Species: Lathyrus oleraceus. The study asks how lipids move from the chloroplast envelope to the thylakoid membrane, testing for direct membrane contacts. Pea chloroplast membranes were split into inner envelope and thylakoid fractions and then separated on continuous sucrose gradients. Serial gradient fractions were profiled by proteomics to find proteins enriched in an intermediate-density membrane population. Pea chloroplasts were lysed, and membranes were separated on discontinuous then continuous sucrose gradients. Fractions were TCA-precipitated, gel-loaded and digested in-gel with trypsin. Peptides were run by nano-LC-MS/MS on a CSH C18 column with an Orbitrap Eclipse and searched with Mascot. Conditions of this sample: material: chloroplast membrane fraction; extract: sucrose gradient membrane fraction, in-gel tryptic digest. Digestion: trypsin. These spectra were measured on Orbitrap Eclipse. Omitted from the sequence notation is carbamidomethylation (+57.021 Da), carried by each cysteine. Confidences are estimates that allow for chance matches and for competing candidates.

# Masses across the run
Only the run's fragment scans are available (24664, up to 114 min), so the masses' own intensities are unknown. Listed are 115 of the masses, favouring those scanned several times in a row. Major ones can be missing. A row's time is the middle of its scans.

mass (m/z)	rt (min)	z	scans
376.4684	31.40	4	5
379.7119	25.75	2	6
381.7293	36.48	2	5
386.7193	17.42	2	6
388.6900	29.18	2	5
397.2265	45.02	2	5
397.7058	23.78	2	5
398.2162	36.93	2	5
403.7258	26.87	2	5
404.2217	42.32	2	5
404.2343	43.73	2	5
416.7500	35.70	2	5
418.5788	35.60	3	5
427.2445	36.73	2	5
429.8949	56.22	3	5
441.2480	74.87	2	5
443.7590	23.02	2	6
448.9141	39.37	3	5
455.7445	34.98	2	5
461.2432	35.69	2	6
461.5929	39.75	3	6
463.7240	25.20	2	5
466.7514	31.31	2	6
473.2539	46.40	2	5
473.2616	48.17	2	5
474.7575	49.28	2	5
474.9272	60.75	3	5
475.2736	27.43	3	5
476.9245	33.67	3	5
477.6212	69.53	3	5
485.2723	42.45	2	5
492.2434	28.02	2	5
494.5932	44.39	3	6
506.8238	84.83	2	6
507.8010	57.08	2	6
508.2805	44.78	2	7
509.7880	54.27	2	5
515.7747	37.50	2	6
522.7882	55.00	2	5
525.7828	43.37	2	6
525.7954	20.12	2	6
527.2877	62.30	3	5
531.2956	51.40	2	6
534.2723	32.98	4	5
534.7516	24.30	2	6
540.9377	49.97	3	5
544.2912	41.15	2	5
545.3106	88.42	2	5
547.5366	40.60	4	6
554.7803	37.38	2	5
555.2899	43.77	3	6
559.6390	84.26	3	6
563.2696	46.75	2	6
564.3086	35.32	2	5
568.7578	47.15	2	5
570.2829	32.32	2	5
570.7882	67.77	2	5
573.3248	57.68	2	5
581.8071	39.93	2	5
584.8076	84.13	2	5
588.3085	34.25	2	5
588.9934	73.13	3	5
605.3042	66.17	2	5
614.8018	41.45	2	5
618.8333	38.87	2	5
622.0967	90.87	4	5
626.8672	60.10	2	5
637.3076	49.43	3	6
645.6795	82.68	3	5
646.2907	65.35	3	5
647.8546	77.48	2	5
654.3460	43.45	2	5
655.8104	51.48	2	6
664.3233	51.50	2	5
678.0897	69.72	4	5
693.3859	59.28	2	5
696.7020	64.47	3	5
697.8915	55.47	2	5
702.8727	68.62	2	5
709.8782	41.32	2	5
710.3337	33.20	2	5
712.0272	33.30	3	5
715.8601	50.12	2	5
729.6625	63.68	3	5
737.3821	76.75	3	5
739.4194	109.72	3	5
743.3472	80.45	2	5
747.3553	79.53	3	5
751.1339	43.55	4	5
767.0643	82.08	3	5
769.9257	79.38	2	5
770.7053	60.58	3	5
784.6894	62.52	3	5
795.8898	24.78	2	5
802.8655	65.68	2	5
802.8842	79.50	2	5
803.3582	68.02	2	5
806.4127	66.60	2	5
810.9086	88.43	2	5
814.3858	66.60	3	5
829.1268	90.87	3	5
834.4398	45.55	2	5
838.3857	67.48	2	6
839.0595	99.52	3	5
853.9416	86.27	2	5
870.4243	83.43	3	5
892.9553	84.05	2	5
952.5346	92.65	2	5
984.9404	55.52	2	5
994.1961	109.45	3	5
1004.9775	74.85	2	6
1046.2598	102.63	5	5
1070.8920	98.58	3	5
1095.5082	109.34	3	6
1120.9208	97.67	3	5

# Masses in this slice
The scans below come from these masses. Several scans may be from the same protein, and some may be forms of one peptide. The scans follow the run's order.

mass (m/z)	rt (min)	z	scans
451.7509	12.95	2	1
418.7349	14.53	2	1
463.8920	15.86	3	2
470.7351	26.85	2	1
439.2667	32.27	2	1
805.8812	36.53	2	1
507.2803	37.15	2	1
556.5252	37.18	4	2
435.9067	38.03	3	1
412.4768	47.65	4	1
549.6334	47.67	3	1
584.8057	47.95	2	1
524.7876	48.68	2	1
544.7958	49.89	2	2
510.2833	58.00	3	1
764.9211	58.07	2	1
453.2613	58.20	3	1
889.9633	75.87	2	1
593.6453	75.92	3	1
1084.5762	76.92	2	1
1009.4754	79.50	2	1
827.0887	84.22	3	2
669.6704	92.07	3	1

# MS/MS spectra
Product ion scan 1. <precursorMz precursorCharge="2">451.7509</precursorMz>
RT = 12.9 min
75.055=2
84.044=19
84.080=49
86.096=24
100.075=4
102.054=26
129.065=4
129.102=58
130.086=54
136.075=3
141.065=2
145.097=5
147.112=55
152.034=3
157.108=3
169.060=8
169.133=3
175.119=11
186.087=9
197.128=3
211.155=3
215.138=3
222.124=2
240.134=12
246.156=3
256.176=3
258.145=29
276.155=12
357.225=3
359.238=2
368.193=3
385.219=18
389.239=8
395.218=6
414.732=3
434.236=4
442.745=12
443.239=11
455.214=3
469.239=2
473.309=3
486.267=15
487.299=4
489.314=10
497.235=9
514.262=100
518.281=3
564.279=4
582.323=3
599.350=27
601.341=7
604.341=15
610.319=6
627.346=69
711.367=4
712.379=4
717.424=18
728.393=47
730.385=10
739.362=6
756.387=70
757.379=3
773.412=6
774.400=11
Matched peaks:
y1	147.112
y2	276.155
y3	389.239
y4	518.281
b2	256.176
b3	385.219
b4	514.262
b5	627.346
b6	756.387
y1-H2O	129.102
y1-NH3	130.086
y2-H2O	258.145
b3-NH3	368.193
b4-NH3	497.235
b5-NH3	610.319
b6-NH3	739.362
a3	357.225
a4	486.267
a5	599.350
a6	728.393
precursor-H2O++	442.745
precursor-NH3++	443.239
immonium E-H2O	84.044
immonium K-NH3	84.080
immonium L/I	86.096
immonium E	102.054
Sequence: RVEELEK [0.99]
Protein: Uncharacterized protein (KIW84_064008, A0A9D4WBJ9)

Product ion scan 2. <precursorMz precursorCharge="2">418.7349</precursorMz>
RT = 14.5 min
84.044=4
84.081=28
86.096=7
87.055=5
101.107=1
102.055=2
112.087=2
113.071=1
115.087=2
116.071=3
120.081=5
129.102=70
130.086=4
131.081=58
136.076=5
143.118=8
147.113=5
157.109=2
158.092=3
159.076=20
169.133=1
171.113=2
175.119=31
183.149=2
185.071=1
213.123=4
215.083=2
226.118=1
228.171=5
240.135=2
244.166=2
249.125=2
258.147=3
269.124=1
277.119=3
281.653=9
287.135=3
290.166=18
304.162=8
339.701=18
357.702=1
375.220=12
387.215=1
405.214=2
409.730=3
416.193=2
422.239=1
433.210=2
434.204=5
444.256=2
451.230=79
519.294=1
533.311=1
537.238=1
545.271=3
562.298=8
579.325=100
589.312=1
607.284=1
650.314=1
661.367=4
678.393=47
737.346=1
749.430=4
Matched peaks:
y1	175.119
y2	304.162
y3	451.230
y4	579.325
y4++	290.166
y5	678.393
y5++	339.701
y6	749.430
y6++	375.220
b2	159.076
b3	258.147
b5	533.311
y1-H2O	157.109
y1-NH3	158.092
y2-NH3	287.135
y3-NH3	434.204
y4-NH3	562.298
y4-NH3++	281.653
y5-NH3	661.367
b3-H2O	240.135
a2	131.081
precursor-H2O++	409.730
internal AV-CO	143.118
internal AV	171.113
internal VK	228.171
internal FE-CO	249.125
internal FE	277.119
internal KFE	405.214
immonium E-H2O	84.044
immonium K-NH3	84.081
immonium K	101.107
immonium E	102.055
immonium R-NH3	112.087
immonium F	120.081
Sequence: SAVKFER [0.99]
Protein: Uncharacterized protein (KIW84_046253, A0A9D4XQH6)

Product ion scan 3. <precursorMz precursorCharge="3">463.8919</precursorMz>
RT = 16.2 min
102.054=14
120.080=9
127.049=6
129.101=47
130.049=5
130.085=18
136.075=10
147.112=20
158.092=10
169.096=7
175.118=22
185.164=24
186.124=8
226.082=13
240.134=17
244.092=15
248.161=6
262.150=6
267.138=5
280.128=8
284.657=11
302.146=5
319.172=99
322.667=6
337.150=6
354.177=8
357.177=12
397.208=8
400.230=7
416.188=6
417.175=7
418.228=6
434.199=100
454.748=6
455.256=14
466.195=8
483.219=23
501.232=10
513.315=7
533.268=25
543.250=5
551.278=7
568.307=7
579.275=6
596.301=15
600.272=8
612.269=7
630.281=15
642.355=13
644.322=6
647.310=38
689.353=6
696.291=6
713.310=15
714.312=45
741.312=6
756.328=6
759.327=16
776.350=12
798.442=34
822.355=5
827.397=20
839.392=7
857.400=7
Matched peaks:
y1	175.118
y2	262.150
y3	319.172
y4	434.199
y5	533.268
y5++	267.138
y6	647.310
y7	776.350
b4	501.232
b7	857.400
y1-NH3	158.092
y3-NH3	302.146
y4-H2O	416.188
y4-NH3	417.175
y6-NH3	630.281
y7-NH3	759.327
b2-H2O	240.134
b3-H2O	354.177
b4-H2O	483.219
b5-H2O	596.301
b7-H2O	839.392
a1	102.054
internal NE-H2O	226.082
internal NE	244.092
internal NEI	357.177
Sequence: EKNEIENVN(deam)GSR [0.99]
Protein: Uncharacterized protein (KIW84_064008, A0A9D4WBJ9)

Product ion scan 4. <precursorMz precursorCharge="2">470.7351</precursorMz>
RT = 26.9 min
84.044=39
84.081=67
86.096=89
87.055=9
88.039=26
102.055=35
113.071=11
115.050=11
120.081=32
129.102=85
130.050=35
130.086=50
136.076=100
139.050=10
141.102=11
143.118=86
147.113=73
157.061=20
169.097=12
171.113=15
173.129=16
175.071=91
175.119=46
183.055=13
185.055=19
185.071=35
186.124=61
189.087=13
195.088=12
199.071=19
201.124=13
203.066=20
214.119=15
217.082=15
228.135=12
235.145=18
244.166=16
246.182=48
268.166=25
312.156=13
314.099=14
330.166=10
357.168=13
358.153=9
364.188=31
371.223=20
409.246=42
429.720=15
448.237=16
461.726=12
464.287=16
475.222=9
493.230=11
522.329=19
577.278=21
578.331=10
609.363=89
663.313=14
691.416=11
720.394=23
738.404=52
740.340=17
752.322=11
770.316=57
Matched peaks:
y1	147.113
y2	246.182
y3	409.246
y4	522.329
y5	609.363
y6	738.404
b2	203.066
y1-H2O	129.102
y1-NH3	130.086
y6-H2O	720.394
b2-H2O	185.055
b3-H2O	314.099
a1	88.039
a2	175.071
precursor-H2O++	461.726
internal SL-CO	173.129
internal SE-CO	189.087
internal SE-H2O	199.071
internal SL	201.124
internal SE	217.082
internal ESL-H2O	312.156
internal ESL	330.166
internal SLY	364.188
internal ESLY	493.230
immonium E-H2O	84.044
immonium K-NH3	84.081
immonium L/I	86.096
immonium E	102.055
immonium Y	136.076
Sequence: DSESLYVK [0.99]
Protein: Zeta toxin domain-containing protein (KIW84_063677, A0A9D4WAH3)

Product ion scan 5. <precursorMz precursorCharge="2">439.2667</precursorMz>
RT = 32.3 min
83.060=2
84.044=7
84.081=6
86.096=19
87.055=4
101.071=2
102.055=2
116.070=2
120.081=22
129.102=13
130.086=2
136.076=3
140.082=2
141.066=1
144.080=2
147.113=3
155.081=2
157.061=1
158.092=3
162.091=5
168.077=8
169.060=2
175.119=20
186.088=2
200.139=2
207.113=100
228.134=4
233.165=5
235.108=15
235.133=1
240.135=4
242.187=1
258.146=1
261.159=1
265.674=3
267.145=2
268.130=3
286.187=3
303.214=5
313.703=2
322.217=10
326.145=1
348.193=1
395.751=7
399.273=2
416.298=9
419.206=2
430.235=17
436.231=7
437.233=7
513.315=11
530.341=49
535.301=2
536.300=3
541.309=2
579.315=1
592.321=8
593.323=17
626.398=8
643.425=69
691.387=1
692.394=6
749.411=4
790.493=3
Matched peaks:
y1	175.119
y2	303.214
y3	416.298
y4	530.341
y4++	265.674
y5	643.425
y5++	322.217
y6	790.493
y6++	395.751
b2	235.108
b3	348.193
y1-NH3	158.092
y2-NH3	286.187
y3-NH3	399.273
y4-NH3	513.315
y5-NH3	626.398
y5-NH3++	313.703
a2	207.113
internal LN-CO	200.139
internal LN	228.134
internal FL-CO	233.165
internal LK	242.187
internal FL	261.159
immonium K-NH3	84.081
immonium L/I	86.096
immonium N	87.055
immonium F	120.081
Sequence: SFLNLKR [0.99]
Protein: Small ribosomal subunit protein uS8c (rps8, D5MAM5)
Another precursor seems to contribute: QGVGVNFR/2 at m/z 438.74, with b2 186.088, y3 436.231, y4 535.301, y5 592.321, y6 691.387

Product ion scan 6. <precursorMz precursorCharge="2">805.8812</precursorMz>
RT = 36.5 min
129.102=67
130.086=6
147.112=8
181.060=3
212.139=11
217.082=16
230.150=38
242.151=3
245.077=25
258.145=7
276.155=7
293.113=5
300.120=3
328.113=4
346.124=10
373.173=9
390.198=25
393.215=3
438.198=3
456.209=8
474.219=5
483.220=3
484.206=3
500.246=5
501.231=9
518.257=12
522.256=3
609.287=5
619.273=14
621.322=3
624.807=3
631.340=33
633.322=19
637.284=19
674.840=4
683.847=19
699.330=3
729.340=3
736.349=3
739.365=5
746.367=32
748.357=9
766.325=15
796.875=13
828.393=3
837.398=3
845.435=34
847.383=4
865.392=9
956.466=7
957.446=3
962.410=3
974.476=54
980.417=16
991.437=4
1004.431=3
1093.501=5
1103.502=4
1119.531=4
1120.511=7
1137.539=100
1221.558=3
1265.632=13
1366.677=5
Matched peaks:
y1	147.112
y2	276.155
y3	390.198
y4	518.257
y5	631.340
y6	746.367
y7	845.435
y8	974.476
y9	1137.539
y10	1265.632
y10++	633.322
y11	1366.677
y11++	683.847
b2	245.077
b3	346.124
b4	474.219
b5	637.284
b6	766.325
b7	865.392
b8	980.417
b9	1093.501
b10	1221.558
y1-H2O	129.102
y1-NH3	130.086
y2-H2O	258.145
y3-NH3	373.173
y4-H2O	500.246
y4-NH3	501.231
y6-NH3	729.340
y8-H2O	956.466
y8-NH3	957.446
y9-H2O	1119.531
y9-NH3	1120.511
y10-NH3++	624.807
y11-H2O++	674.840
y12-H2O++	739.365
b3-H2O	328.113
b4-H2O	456.209
b5-H2O	619.273
b7-H2O	847.383
b8-H2O	962.410
a2	217.082
a5	609.287
a7	837.398
precursor-H2O++	796.875
internal TK-H2O	212.139
internal TK	230.150
internal LQ	242.151
internal YE	293.113
internal TKY	393.215
internal ETKY	522.256
Sequence: DETKYEVDLQNEK [0.99]
Protein: Uncharacterized protein (KIW84_064008, A0A9D4WBJ9)

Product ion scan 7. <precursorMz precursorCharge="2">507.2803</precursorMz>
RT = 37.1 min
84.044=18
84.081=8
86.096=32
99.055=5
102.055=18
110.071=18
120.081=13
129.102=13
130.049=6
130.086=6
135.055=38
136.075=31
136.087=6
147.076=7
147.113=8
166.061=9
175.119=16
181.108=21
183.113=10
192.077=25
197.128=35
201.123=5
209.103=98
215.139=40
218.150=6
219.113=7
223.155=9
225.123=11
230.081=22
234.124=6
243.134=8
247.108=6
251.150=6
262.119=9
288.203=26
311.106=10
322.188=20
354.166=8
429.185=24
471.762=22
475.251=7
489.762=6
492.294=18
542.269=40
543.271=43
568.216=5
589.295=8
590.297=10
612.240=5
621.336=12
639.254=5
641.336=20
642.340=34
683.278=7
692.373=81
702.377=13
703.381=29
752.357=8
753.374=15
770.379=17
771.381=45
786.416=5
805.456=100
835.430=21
Matched peaks:
y1	175.119
y4	492.294
y5	621.336
y7	805.456
y8++	471.762
b2	209.103
b3	322.188
b7	692.373
a2	181.108
immonium E-H2O	84.044
immonium L/I	86.096
immonium E	102.055
immonium H	110.071
immonium F	120.081
Sequence: AHIAELGFR [0.99]
Protein: Uncharacterized protein (KIW84_064008, A0A9D4WBJ9)

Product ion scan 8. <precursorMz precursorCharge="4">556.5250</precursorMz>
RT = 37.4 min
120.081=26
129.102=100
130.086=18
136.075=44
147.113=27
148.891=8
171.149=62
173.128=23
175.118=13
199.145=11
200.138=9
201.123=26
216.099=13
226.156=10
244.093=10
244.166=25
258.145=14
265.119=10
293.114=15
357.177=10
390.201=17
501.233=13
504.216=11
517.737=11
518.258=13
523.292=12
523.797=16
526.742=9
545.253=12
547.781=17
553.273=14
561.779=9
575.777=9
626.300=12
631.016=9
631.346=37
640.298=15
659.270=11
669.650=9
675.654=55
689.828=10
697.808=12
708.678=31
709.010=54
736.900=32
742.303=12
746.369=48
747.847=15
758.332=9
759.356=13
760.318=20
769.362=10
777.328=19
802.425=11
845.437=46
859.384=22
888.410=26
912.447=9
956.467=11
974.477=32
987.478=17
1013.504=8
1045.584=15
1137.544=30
Compared with scan 6, the neutral mass is about 612.32 Da heavier. The peaks in common include that scan's y1, y3, y4, y5, y6, y7, y8 and y9.
Matched peaks:
y1	147.113
y3	390.201
y4	518.258
y5	631.346
y6	746.369
y7	845.437
y8	974.477
y9	1137.544
y16+++	675.654
y17+++	708.678
b2	199.145
b11++	689.828
y1-H2O	129.102
y1-NH3	130.086
y2-H2O	258.145
y4-NH3	501.233
y8-H2O	956.467
a2	171.149
internal DLQ	357.177
immonium Y	136.075
y17+++ 13C	709.010
Sequence: VVEERDETKYEVDLQNEK [0.99]
Protein: Uncharacterized protein (KIW84_064008, A0A9D4WBJ9)

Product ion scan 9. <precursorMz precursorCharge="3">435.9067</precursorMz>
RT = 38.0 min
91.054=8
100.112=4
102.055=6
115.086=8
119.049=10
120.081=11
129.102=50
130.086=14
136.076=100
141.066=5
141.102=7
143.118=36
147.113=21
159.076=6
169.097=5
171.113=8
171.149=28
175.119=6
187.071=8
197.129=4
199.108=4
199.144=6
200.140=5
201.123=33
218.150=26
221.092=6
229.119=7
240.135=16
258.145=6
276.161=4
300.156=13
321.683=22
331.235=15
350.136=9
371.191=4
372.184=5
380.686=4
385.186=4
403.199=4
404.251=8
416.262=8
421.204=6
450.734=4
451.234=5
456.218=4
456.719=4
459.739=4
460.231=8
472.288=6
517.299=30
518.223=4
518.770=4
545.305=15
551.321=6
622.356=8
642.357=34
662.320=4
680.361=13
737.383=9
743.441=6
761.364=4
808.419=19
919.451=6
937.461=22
Matched peaks:
y1	147.113
y3	404.251
y4	551.321
y4++	276.161
y5	622.356
y6	737.383
y7	808.419
y8	937.461
y9++	518.770
b2	171.113
y1-H2O	129.102
y1-NH3	130.086
y2-H2O	258.145
y8-H2O	919.451
y8-H2O++	460.231
a2	143.118
internal VEA	300.156
immonium E	102.055
immonium F	120.081
Sequence: AVVVEADAFKEK [0.99]
Protein: Zeta toxin domain-containing protein (KIW84_063677, A0A9D4WAH3)

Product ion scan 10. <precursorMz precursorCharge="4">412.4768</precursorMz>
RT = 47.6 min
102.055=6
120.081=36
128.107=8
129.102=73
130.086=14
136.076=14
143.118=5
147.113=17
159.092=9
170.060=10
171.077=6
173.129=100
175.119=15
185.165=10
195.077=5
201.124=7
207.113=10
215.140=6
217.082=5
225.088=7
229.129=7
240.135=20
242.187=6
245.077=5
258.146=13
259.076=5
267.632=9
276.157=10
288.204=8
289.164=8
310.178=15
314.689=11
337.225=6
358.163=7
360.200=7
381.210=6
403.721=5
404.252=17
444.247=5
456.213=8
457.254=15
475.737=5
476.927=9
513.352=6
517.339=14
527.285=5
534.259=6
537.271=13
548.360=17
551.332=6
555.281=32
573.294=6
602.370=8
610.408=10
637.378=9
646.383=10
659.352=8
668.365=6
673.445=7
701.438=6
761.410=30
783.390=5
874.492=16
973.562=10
Matched peaks:
y1	147.113
y2	276.157
y3	404.252
y4	517.339
y5	646.383
y6	761.410
y6++	381.210
y7	874.492
y8	973.562
y9++	551.332
b2	201.124
y1-H2O	129.102
y1-NH3	130.086
y2-H2O	258.146
y5-H2O++	314.689
a2	173.129
internal IDE	358.163
internal SEKV	444.247
immonium E	102.055
Sequence: SIESEKVIDELKEK [0.99]
Protein: Uncharacterized protein (KIW84_064008, A0A9D4WBJ9)

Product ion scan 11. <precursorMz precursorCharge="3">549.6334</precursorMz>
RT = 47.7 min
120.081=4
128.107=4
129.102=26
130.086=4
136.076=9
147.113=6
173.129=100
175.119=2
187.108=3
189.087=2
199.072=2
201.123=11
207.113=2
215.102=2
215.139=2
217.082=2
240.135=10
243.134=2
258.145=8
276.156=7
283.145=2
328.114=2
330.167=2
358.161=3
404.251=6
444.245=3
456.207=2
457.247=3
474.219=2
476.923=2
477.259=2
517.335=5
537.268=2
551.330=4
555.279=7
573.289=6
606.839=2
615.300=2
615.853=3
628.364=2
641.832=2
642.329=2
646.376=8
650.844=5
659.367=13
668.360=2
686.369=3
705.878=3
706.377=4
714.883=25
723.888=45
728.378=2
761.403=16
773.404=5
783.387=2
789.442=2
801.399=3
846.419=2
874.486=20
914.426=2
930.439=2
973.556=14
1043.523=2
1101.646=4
The same neutral mass as scan 10, in a different charge state and at about the same time. Recurring here: that scan's y2, y3, y4, y5, y6, y7, y8 and y9++.
Matched peaks:
y1	147.113
y2	276.156
y3	404.251
y4	517.335
y5	646.376
y6	761.403
y7	874.486
y8	973.556
y9	1101.646
y9++	551.330
y10++	615.853
y11++	659.367
y12++	723.888
b2	201.123
b3	330.167
b7	773.404
b12++	686.369
y1-H2O	129.102
y1-NH3	130.086
y2-H2O	258.145
y5-H2O	628.364
y10-H2O++	606.839
y12-H2O++	714.883
a2	173.129
internal ES-CO	189.087
internal ES-H2O	199.072
internal IE-CO	215.139
internal ES	217.082
internal IE	243.134
internal IDE	358.161
internal SEKV	444.245
internal ESEK	474.219
Sequence: SIESEKVIDELKEK [0.99]
Protein: Uncharacterized protein (KIW84_064008, A0A9D4WBJ9)

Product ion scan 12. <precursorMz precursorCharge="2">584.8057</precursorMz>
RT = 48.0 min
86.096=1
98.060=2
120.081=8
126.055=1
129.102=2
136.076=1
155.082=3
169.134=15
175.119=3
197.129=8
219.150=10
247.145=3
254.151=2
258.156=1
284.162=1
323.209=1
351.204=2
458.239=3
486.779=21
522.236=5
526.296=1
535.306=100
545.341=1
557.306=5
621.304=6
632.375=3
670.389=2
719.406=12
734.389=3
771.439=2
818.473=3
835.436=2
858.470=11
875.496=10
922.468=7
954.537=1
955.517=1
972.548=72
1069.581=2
Matched peaks:
y1	175.119
y4	522.236
y5	621.304
y6	734.389
y7	835.436
y8	922.468
b2	247.145
y2-CH4SO	258.156
y4-CH4SO	458.239
y5-CH4SO	557.306
y6-CH4SO	670.389
y7-CH4SO	771.439
y8-CH4SO	858.470
a2	219.150
immonium L/I	86.096
immonium F	120.081
Sequence: VFSTLVAEM(ox)R [0.90]
Protein: Zeta toxin domain-containing protein (KIW84_063677, A0A9D4WAH3)
Another precursor seems to contribute: VPPGVSSGSILR/2 at m/z 584.84, with b2 197.129, b4 351.204, y5 545.341, y6 632.375, y7 719.406, y8 818.473, y9 875.496, y10 972.548

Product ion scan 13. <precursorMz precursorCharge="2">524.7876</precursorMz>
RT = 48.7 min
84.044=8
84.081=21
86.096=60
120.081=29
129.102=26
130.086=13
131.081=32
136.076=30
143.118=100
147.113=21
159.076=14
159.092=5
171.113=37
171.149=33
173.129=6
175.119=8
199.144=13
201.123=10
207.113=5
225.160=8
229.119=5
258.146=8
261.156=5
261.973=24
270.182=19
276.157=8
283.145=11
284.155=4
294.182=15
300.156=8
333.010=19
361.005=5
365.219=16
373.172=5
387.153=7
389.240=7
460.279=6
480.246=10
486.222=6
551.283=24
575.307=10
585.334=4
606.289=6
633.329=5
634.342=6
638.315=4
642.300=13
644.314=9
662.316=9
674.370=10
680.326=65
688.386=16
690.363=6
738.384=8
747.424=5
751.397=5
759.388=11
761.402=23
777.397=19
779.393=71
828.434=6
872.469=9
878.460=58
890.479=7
Relative to scan 9, the neutral mass is about 257.14 Da lighter. The peaks in common include scan 9's b2 and y1. Shifted by that mass: that scan's y4 to 294.182 (y2 here), y5 to 365.219 (y3 here), y6 to 480.246 (y4 here), y7 to 551.283 (y5 here), y8 to 680.326 (y6 here).
Matched peaks:
y1	147.113
y2	294.182
y3	365.219
y4	480.246
y5	551.283
y6	680.326
y7	779.393
y8	878.460
b2	171.113
b3	270.182
y1-H2O	129.102
y1-NH3	130.086
y6-H2O	662.316
a2	143.118
internal VV-CO	171.149
internal VV	199.144
internal VE-CO	201.123
internal VE	229.119
internal VEA	300.156
internal EADA	387.153
immonium E-H2O	84.044
immonium K-NH3	84.081
immonium F	120.081
Sequence: AVVVEADAFK [0.99]
Protein: Zeta toxin domain-containing protein (KIW84_063677, A0A9D4WAH3)

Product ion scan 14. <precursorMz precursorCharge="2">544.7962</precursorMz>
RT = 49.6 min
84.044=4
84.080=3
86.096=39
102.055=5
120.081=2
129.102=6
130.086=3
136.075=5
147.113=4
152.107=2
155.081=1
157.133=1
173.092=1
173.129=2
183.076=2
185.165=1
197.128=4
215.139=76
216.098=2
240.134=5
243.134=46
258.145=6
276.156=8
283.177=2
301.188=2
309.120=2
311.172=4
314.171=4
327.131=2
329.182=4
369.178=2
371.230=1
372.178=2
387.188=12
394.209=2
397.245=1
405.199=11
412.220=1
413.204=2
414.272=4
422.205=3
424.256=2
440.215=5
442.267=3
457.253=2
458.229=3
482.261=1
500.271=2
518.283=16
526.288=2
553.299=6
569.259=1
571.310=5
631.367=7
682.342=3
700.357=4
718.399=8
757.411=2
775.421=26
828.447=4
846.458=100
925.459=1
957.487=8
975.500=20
Matched peaks:
y1	147.113
y2	276.156
y3	405.199
y4	518.283
y5	631.367
y6	718.399
y7	775.421
y8	846.458
y9	975.500
b2	243.134
b3	314.171
b5	458.229
b6	571.310
y1-H2O	129.102
y1-NH3	130.086
y2-H2O	258.145
y3-H2O	387.188
y4-H2O	500.271
y7-H2O	757.411
y8-H2O	828.447
y9-H2O	957.487
b5-H2O	440.215
b6-H2O	553.299
a2	215.139
internal AGS	216.098
internal AGSL	329.182
internal GSLL	371.230
internal LEE	372.178
immonium E-H2O	84.044
immonium K-NH3	84.080
immonium L/I	86.096
immonium E	102.055
Sequence: LEAGSLLEEK [0.99]
Protein: Uncharacterized protein (KIW84_064008, A0A9D4WBJ9)

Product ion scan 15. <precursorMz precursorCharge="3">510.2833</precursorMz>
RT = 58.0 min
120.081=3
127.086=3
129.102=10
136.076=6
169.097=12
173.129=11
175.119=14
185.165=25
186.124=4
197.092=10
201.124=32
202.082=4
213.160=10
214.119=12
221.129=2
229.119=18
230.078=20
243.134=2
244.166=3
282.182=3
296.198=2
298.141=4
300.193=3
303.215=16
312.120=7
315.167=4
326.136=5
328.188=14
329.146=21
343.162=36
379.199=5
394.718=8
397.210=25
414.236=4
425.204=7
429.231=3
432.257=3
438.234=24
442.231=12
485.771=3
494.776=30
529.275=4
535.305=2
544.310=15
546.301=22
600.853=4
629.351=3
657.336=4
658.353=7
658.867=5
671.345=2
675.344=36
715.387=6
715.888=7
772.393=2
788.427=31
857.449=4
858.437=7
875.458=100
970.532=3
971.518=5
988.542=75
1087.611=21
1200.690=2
Matched peaks:
y1	175.119
y2	303.215
y3	432.257
y4	546.301
y5	675.344
y6	788.427
y6++	394.718
y7	875.458
y7++	438.234
y8	988.542
y8++	494.776
y9	1087.611
y9++	544.310
y10	1200.690
y10++	600.853
y12++	715.387
b2	214.119
b3	329.146
b4	442.231
y4-NH3	529.275
y5-H2O	657.336
y7-H2O	857.449
y7-NH3	858.437
y7-H2O++	429.231
y8-H2O	970.532
y8-NH3	971.518
y8-H2O++	485.771
y9-H2O++	535.305
b2-NH3	197.092
b3-NH3	312.120
b4-NH3	425.204
a2	186.124
a4	414.236
internal LS-CO	173.129
internal LV-CO	185.165
internal LS	201.124
internal ND-CO	202.082
internal LV	213.160
internal DL	229.119
internal ND	230.078
internal LE	243.134
internal VLS-H2O	282.182
internal VLS	300.193
internal DLV	328.188
internal NDL	343.162
y12++ 13C	715.888
Sequence: VNDLVLSLENEKR [0.99]
Protein: Uncharacterized protein (KIW84_064008, A0A9D4WBJ9)

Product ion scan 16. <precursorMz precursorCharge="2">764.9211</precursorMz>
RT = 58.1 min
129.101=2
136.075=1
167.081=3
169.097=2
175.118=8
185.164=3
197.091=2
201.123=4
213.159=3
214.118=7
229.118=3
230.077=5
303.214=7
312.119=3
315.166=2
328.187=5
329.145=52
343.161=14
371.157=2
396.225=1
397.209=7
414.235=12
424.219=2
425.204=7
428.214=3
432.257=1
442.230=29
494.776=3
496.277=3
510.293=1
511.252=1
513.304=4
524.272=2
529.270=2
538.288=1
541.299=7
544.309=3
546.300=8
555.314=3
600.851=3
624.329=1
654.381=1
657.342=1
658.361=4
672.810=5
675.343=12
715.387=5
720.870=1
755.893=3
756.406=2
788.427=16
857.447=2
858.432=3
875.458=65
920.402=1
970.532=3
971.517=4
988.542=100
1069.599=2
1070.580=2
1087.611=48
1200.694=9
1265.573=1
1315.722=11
The same neutral mass as scan 15, in a different charge state and at about the same time. Recurring here: that scan's y7, y8, y8++, y9, y9++, y10, y10++ and y12++.
Matched peaks:
y1	175.118
y2	303.214
y3	432.257
y4	546.300
y5	675.343
y6	788.427
y7	875.458
y8	988.542
y8++	494.776
y9	1087.611
y9++	544.309
y10	1200.694
y10++	600.851
y11	1315.722
y11++	658.361
y12++	715.387
b2	214.118
b3	329.145
b4	442.230
b5	541.299
b6	654.381
y4-NH3	529.270
y7-H2O	857.447
y7-NH3	858.432
y8-H2O	970.532
y8-NH3	971.517
y9-H2O	1069.599
y9-NH3	1070.580
b2-NH3	197.091
b3-NH3	312.119
b4-H2O	424.219
b4-NH3	425.204
b5-NH3	524.272
a4	414.235
a5	513.304
precursor-NH3++	756.406
internal LV-CO	185.164
internal LS	201.123
internal LV	213.159
internal DL	229.118
internal ND	230.077
internal DLV	328.187
internal NDL	343.161
Sequence: VNDLVLSLENEKR [0.99]
Protein: Uncharacterized protein (KIW84_064008, A0A9D4WBJ9)

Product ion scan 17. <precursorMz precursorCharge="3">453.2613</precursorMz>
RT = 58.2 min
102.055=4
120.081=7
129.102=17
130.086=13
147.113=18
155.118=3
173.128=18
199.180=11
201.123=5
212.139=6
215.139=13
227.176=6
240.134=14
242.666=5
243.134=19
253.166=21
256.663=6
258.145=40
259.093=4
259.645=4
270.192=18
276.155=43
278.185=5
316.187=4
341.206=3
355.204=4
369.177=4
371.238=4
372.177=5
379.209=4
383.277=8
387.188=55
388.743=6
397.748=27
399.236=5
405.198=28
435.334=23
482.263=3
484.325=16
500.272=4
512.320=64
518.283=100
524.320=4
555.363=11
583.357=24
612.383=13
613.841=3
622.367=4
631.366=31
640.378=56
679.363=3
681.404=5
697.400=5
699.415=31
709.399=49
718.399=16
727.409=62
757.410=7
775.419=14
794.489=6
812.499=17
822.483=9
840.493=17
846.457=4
Relative to scan 14, the neutral mass is about 269.18 Da heavier. Recurring here: that scan's y1, y2, y3, y4, y5, y6, y7 and y8. Moved by the same mass: that scan's b2 to 512.320 (b4 here), b3 to 583.357 (b5 here), b5 to 727.409 (b7 here), b6 to 840.493 (b8 here).
Matched peaks:
y1	147.113
y2	276.155
y3	405.198
y4	518.283
y4++	259.645
y5	631.366
y5++	316.187
y6	718.399
y7	775.419
y8	846.457
b2	270.192
b3	383.277
b4	512.320
b4++	256.663
b5	583.357
b6	640.378
b7	727.409
b8	840.493
y1-H2O	129.102
y1-NH3	130.086
y2-H2O	258.145
y3-H2O	387.188
y4-H2O	500.272
y7-H2O	757.410
y7-H2O++	379.209
y11-H2O++	613.841
b2-NH3	253.166
b6-H2O	622.367
b7-H2O	709.399
b7-H2O++	355.204
b8-H2O	822.483
a4	484.325
a5	555.363
a6	612.383
a7	699.415
a8	812.499
internal SL-CO	173.128
internal LL-CO	199.180
internal SL	201.123
internal LE-CO	215.139
internal LL	227.176
internal LE	243.134
internal EE	259.093
internal LEE	372.177
internal RLE	399.236
immonium E	102.055
Sequence: IRLEAGSLLEEK [0.99]
Protein: Uncharacterized protein (KIW84_064008, A0A9D4WBJ9)

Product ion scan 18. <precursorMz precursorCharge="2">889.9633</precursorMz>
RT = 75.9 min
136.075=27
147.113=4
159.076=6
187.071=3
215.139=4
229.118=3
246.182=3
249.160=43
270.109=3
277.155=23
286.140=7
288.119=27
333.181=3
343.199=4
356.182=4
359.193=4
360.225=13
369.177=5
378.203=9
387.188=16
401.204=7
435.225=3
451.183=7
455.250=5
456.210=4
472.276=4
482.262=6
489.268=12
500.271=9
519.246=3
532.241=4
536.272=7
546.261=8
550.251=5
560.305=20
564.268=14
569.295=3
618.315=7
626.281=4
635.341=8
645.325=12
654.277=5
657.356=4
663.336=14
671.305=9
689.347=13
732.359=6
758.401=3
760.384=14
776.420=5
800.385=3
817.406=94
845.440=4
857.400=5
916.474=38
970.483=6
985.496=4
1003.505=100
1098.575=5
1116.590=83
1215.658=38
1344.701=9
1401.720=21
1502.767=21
Matched peaks:
y1	147.113
y2	246.182
y3	360.225
y4	489.268
y5	560.305
y6	689.347
y7	760.384
y8	817.406
y9	916.474
y10	1003.505
y11	1116.590
y12	1215.658
y13	1344.701
y14	1401.720
y15	1502.767
b2	277.155
b3	378.203
b4	435.225
b5	564.268
b6	663.336
b7	776.420
y3-NH3	343.199
y8-NH3	800.385
y10-H2O	985.496
y11-H2O	1098.575
b5-H2O	546.261
b6-H2O	645.325
b8-H2O	845.440
a2	249.160
a5	536.272
a6	635.341
internal TG	159.076
internal GE	187.071
internal LT	215.139
internal EV	229.118
internal TGE-H2O	270.109
internal GEV	286.140
internal TGE	288.119
internal TGEV	387.188
internal LTGE	401.204
immonium Y	136.075
Sequence: YLTGEVLSVGAEAENVK [0.99]
Protein: Uncharacterized protein (KIW84_046253, A0A9D4XQH6)

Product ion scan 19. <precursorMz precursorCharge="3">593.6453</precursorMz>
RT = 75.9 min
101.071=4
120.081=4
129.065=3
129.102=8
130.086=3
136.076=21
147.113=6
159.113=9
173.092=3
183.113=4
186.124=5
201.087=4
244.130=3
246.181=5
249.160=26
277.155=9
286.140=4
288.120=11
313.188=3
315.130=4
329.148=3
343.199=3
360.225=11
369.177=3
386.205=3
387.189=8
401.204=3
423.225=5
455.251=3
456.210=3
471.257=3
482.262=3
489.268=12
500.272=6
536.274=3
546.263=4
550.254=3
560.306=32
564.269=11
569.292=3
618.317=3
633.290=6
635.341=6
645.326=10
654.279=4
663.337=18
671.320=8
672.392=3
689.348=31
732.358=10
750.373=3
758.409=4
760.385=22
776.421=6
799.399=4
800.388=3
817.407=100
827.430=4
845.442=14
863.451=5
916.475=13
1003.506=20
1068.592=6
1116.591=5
Same neutral mass as scan 18, in a different charge state and at about the same time. The peaks in common include that scan's y4, y5, y6, y7, y8, y9, y10 and y11.
Matched peaks:
y1	147.113
y2	246.181
y3	360.225
y4	489.268
y5	560.306
y6	689.348
y7	760.385
y8	817.407
y9	916.475
y10	1003.506
y11	1116.591
b2	277.155
b5	564.269
b6	663.337
b7	776.421
b8	863.451
y1-H2O	129.102
y1-NH3	130.086
y3-NH3	343.199
y4-H2O	471.257
y8-H2O	799.399
y8-NH3	800.388
b6-H2O	645.326
b7-H2O	758.409
b8-H2O	845.442
a2	249.160
a5	536.274
a6	635.341
internal GA-CO	101.071
internal GA	129.065
internal AE-CO	173.092
internal AE	201.087
internal SVG	244.130
internal GEV	286.140
internal TGE	288.120
internal AEN	315.130
internal GAEA	329.148
internal TGEV	387.189
internal LTGE	401.204
immonium Y	136.076
Sequence: YLTGEVLSVGAEAENVK [0.99]
Protein: Uncharacterized protein (KIW84_046253, A0A9D4XQH6)

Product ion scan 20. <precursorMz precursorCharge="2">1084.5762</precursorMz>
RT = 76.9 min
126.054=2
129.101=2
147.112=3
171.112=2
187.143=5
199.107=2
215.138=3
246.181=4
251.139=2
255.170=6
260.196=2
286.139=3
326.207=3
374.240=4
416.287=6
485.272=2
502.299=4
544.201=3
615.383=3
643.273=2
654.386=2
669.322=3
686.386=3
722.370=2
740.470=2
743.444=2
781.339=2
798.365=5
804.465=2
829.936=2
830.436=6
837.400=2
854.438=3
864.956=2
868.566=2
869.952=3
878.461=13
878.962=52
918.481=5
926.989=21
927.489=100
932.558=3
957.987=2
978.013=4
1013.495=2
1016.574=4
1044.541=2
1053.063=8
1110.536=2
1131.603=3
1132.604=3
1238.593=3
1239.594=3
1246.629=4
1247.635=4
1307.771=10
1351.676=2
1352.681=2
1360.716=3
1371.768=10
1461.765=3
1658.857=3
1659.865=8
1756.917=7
Matched peaks:
y1	147.112
y2	260.196
y3	374.240
y4	502.299
y5	615.383
y6	743.444
y9	1016.574
y10	1131.603
y11	1246.629
y15	1658.857
y15++	829.936
y16++	878.461
y17++	926.989
b2	215.138
y1-H2O	129.101
y4-NH3	485.272
y13-NH3++	722.370
y16-NH3++	869.952
y17-NH3++	918.481
a2	187.143
y10 13C	1132.604
y11 13C	1247.635
Sequence: TLTPPPTTIDDSSVQIQNLK [0.99]
Protein: Uncharacterized protein (KIW84_064008, A0A9D4WBJ9)

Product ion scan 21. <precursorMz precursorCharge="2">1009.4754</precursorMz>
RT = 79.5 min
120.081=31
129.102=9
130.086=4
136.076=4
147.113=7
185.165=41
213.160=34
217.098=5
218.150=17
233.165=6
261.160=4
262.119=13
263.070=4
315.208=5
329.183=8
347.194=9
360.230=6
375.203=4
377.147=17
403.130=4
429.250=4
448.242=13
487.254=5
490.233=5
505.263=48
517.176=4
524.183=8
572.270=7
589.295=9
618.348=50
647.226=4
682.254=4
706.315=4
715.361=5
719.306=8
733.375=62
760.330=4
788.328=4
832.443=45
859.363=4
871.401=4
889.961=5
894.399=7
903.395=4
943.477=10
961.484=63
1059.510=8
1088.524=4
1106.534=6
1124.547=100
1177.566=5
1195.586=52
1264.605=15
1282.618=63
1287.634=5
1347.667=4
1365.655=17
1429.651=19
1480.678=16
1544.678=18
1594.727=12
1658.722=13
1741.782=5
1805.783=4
Matched peaks:
y1	147.113
y2	218.150
y3	347.194
y4	448.242
y5	505.263
y6	618.348
y7	733.375
y8	832.443
y9	961.484
y10	1124.547
y11	1195.586
y12	1282.618
y13	1429.651
y14	1544.678
y15	1658.722
y16	1805.783
y16++	903.395
b2	213.160
b3	360.230
b5	589.295
b8	894.399
y1-H2O	129.102
y1-NH3	130.086
y3-H2O	329.183
y5-H2O	487.254
y7-H2O	715.361
y9-H2O	943.477
y10-H2O	1106.534
y11-H2O	1177.566
y12-H2O	1264.605
y13-CH4SO	1365.655
y14-CH4SO	1480.678
y15-CH4SO	1594.727
y16-CH4SO++	871.401
b5-NH3	572.270
b6-NH3	719.306
a2	185.165
internal LF-CO	233.165
internal LF	261.160
internal FN	262.119
internal DM(ox)	263.070
internal LFN	375.203
internal FND	377.147
internal LFND	490.233
internal FNDM(ox)	524.183
immonium F	120.081
immonium Y	136.076
Sequence: VLFNDM(ox)SAYEVDLGTEAK [0.99]
Protein: Uncharacterized protein (KIW84_046253, A0A9D4XQH6)

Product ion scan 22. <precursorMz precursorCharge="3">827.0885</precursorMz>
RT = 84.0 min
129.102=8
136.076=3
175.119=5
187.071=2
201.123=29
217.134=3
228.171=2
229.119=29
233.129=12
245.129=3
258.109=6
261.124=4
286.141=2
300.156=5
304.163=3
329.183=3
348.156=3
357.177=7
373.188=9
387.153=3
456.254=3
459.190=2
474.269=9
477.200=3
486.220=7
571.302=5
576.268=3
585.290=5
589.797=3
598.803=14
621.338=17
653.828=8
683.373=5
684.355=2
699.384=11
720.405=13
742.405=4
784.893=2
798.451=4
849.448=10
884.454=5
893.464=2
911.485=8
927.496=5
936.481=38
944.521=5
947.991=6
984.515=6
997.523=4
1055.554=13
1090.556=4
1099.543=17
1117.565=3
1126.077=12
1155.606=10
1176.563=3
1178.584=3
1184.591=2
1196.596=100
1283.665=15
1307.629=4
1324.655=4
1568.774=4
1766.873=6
Matched peaks:
y1	175.119
y2	304.163
y4	474.269
y5	621.338
y6	720.405
y7	849.448
y8	936.481
y9	1099.543
y10	1196.596
y10++	598.803
y11	1324.655
y13	1568.774
y13++	784.893
y15	1766.873
y16++	947.991
y17++	997.523
y19++	1090.556
y20++	1126.077
b2	229.119
b3	300.156
b4	357.177
b5	486.220
b6	585.290
b9	911.485
b11	1155.606
b12	1283.665
y4-H2O	456.254
y10-H2O	1178.584
y10-H2O++	589.797
y11-NH3	1307.629
y11-H2O++	653.828
y20-NH3++	1117.565
a2	201.123
a4	329.183
internal GE	187.071
internal PF-CO	217.134
internal VK	228.171
internal PY-CO	233.129
internal PF	245.129
internal EAG	258.109
internal PY	261.124
internal GEV	286.141
internal PYS	348.156
internal PFQ	373.188
internal EAGE	387.153
internal PYSE	477.200
internal PYSEV	576.268
immonium Y	136.076
Sequence: VEAGEVKPTPFQPYSEVFGIER [0.99]
Protein: Chlorophyll a-b binding protein, chloroplastic (KIW84_053733, A0A9D5AGK9)

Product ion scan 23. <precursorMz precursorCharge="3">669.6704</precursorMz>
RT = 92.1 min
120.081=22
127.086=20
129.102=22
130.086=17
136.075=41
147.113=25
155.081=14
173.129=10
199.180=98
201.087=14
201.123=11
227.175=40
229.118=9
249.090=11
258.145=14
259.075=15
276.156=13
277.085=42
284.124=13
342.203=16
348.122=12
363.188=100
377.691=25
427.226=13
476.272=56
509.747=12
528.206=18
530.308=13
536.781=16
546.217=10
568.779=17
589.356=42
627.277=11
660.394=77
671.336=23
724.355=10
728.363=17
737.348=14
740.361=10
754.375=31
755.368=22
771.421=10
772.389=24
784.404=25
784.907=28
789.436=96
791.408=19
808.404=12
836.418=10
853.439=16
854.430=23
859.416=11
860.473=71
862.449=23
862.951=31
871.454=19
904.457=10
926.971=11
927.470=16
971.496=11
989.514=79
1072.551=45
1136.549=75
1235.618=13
Matched peaks:
y1	147.113
y2	276.156
y3	363.188
y4	476.272
y5	589.356
y6	660.394
y7	789.436
y8	860.473
y9	989.514
y10	1136.549
y10++	568.779
y11	1235.618
b2	227.175
b3	342.203
b6	671.336
b7	772.389
b8	871.454
y1-H2O	129.102
y1-NH3	130.086
y2-H2O	258.145
y7-H2O	771.421
y9-H2O	971.496
y10-CH4SO	1072.551
y10-CH4SO++	536.781
y13-NH3++	724.355
b7-H2O	754.375
b8-H2O	853.439
b8-NH3	854.430
a2	199.180
internal TV-CO	173.129
internal EA	201.087
internal TV	201.123
internal LD	229.118
internal M(ox)E-CO	249.090
internal M(ox)E-H2O	259.075
internal M(ox)E	277.085
internal M(ox)EA	348.122
Sequence: LLDSNQTVM(ox)EAEALISEK [0.99]
Protein: Uncharacterized protein (KIW84_064008, A0A9D4WBJ9)

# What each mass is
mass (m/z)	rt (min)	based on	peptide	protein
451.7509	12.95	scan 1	RVEELEK	Uncharacterized protein (A0A9D4WBJ9)
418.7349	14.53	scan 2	SAVKFER	Uncharacterized protein (A0A9D4XQH6)
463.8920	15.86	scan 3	EKNEIENVN(deam)GSR	Uncharacterized protein (A0A9D4WBJ9)
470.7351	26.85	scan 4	DSESLYVK	Zeta toxin domain-containing protein (A0A9D4WAH3)
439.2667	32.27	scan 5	SFLNLKR	rps8
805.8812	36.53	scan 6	DETKYEVDLQNEK	Uncharacterized protein (A0A9D4WBJ9)
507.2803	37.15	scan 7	AHIAELGFR	Uncharacterized protein (A0A9D4WBJ9)
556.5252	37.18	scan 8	VVEERDETKYEVDLQNEK	Uncharacterized protein (A0A9D4WBJ9)
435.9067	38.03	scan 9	AVVVEADAFKEK	Zeta toxin domain-containing protein (A0A9D4WAH3)
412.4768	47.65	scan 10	SIESEKVIDELKEK	Uncharacterized protein (A0A9D4WBJ9)
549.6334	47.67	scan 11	SIESEKVIDELKEK	Uncharacterized protein (A0A9D4WBJ9)
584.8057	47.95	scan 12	VFSTLVAEM(ox)R	Zeta toxin domain-containing protein (A0A9D4WAH3)
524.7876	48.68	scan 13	AVVVEADAFK	Zeta toxin domain-containing protein (A0A9D4WAH3)
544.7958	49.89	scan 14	LEAGSLLEEK	Uncharacterized protein (A0A9D4WBJ9)
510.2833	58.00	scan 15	VNDLVLSLENEKR	Uncharacterized protein (A0A9D4WBJ9)
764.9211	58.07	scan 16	VNDLVLSLENEKR	Uncharacterized protein (A0A9D4WBJ9)
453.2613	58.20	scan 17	IRLEAGSLLEEK	Uncharacterized protein (A0A9D4WBJ9)
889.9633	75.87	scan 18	YLTGEVLSVGAEAENVK	Uncharacterized protein (A0A9D4XQH6)
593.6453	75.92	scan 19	YLTGEVLSVGAEAENVK	Uncharacterized protein (A0A9D4XQH6)
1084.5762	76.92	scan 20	TLTPPPTTIDDSSVQIQNLK	Uncharacterized protein (A0A9D4WBJ9)
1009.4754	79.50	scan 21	VLFNDM(ox)SAYEVDLGTEAK	Uncharacterized protein (A0A9D4XQH6)
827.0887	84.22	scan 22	VEAGEVKPTPFQPYSEVFGIER	Chlorophyll a-b binding protein, chloroplastic (A0A9D5AGK9)
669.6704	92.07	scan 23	LLDSNQTVM(ox)EAEALISEK	Uncharacterized protein (A0A9D4WBJ9)

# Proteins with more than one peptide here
- Scans 1, 3, 6, 7, 8, 10, 11, 14, 15, 16, 17, 20 and 23: 11 peptides of Uncharacterized protein (KIW84_064008, A0A9D4WBJ9). These scans cover residues 18-37, 57-74, 91-99, 103-133, 138-149, 155-161, 170-183 and 190-201 of its 686 residues.
- Scans 2, 18, 19 and 21: 3 peptides of Uncharacterized protein (KIW84_046253, A0A9D4XQH6). These scans cover residues 75-98 and 103-120 of its 134 residues.
- Scans 4, 9, 12 and 13: 4 peptides of Zeta toxin domain-containing protein (KIW84_063677, A0A9D4WAH3). These scans cover residues 109-116, 179-188 and 241-252 of its 515 residues.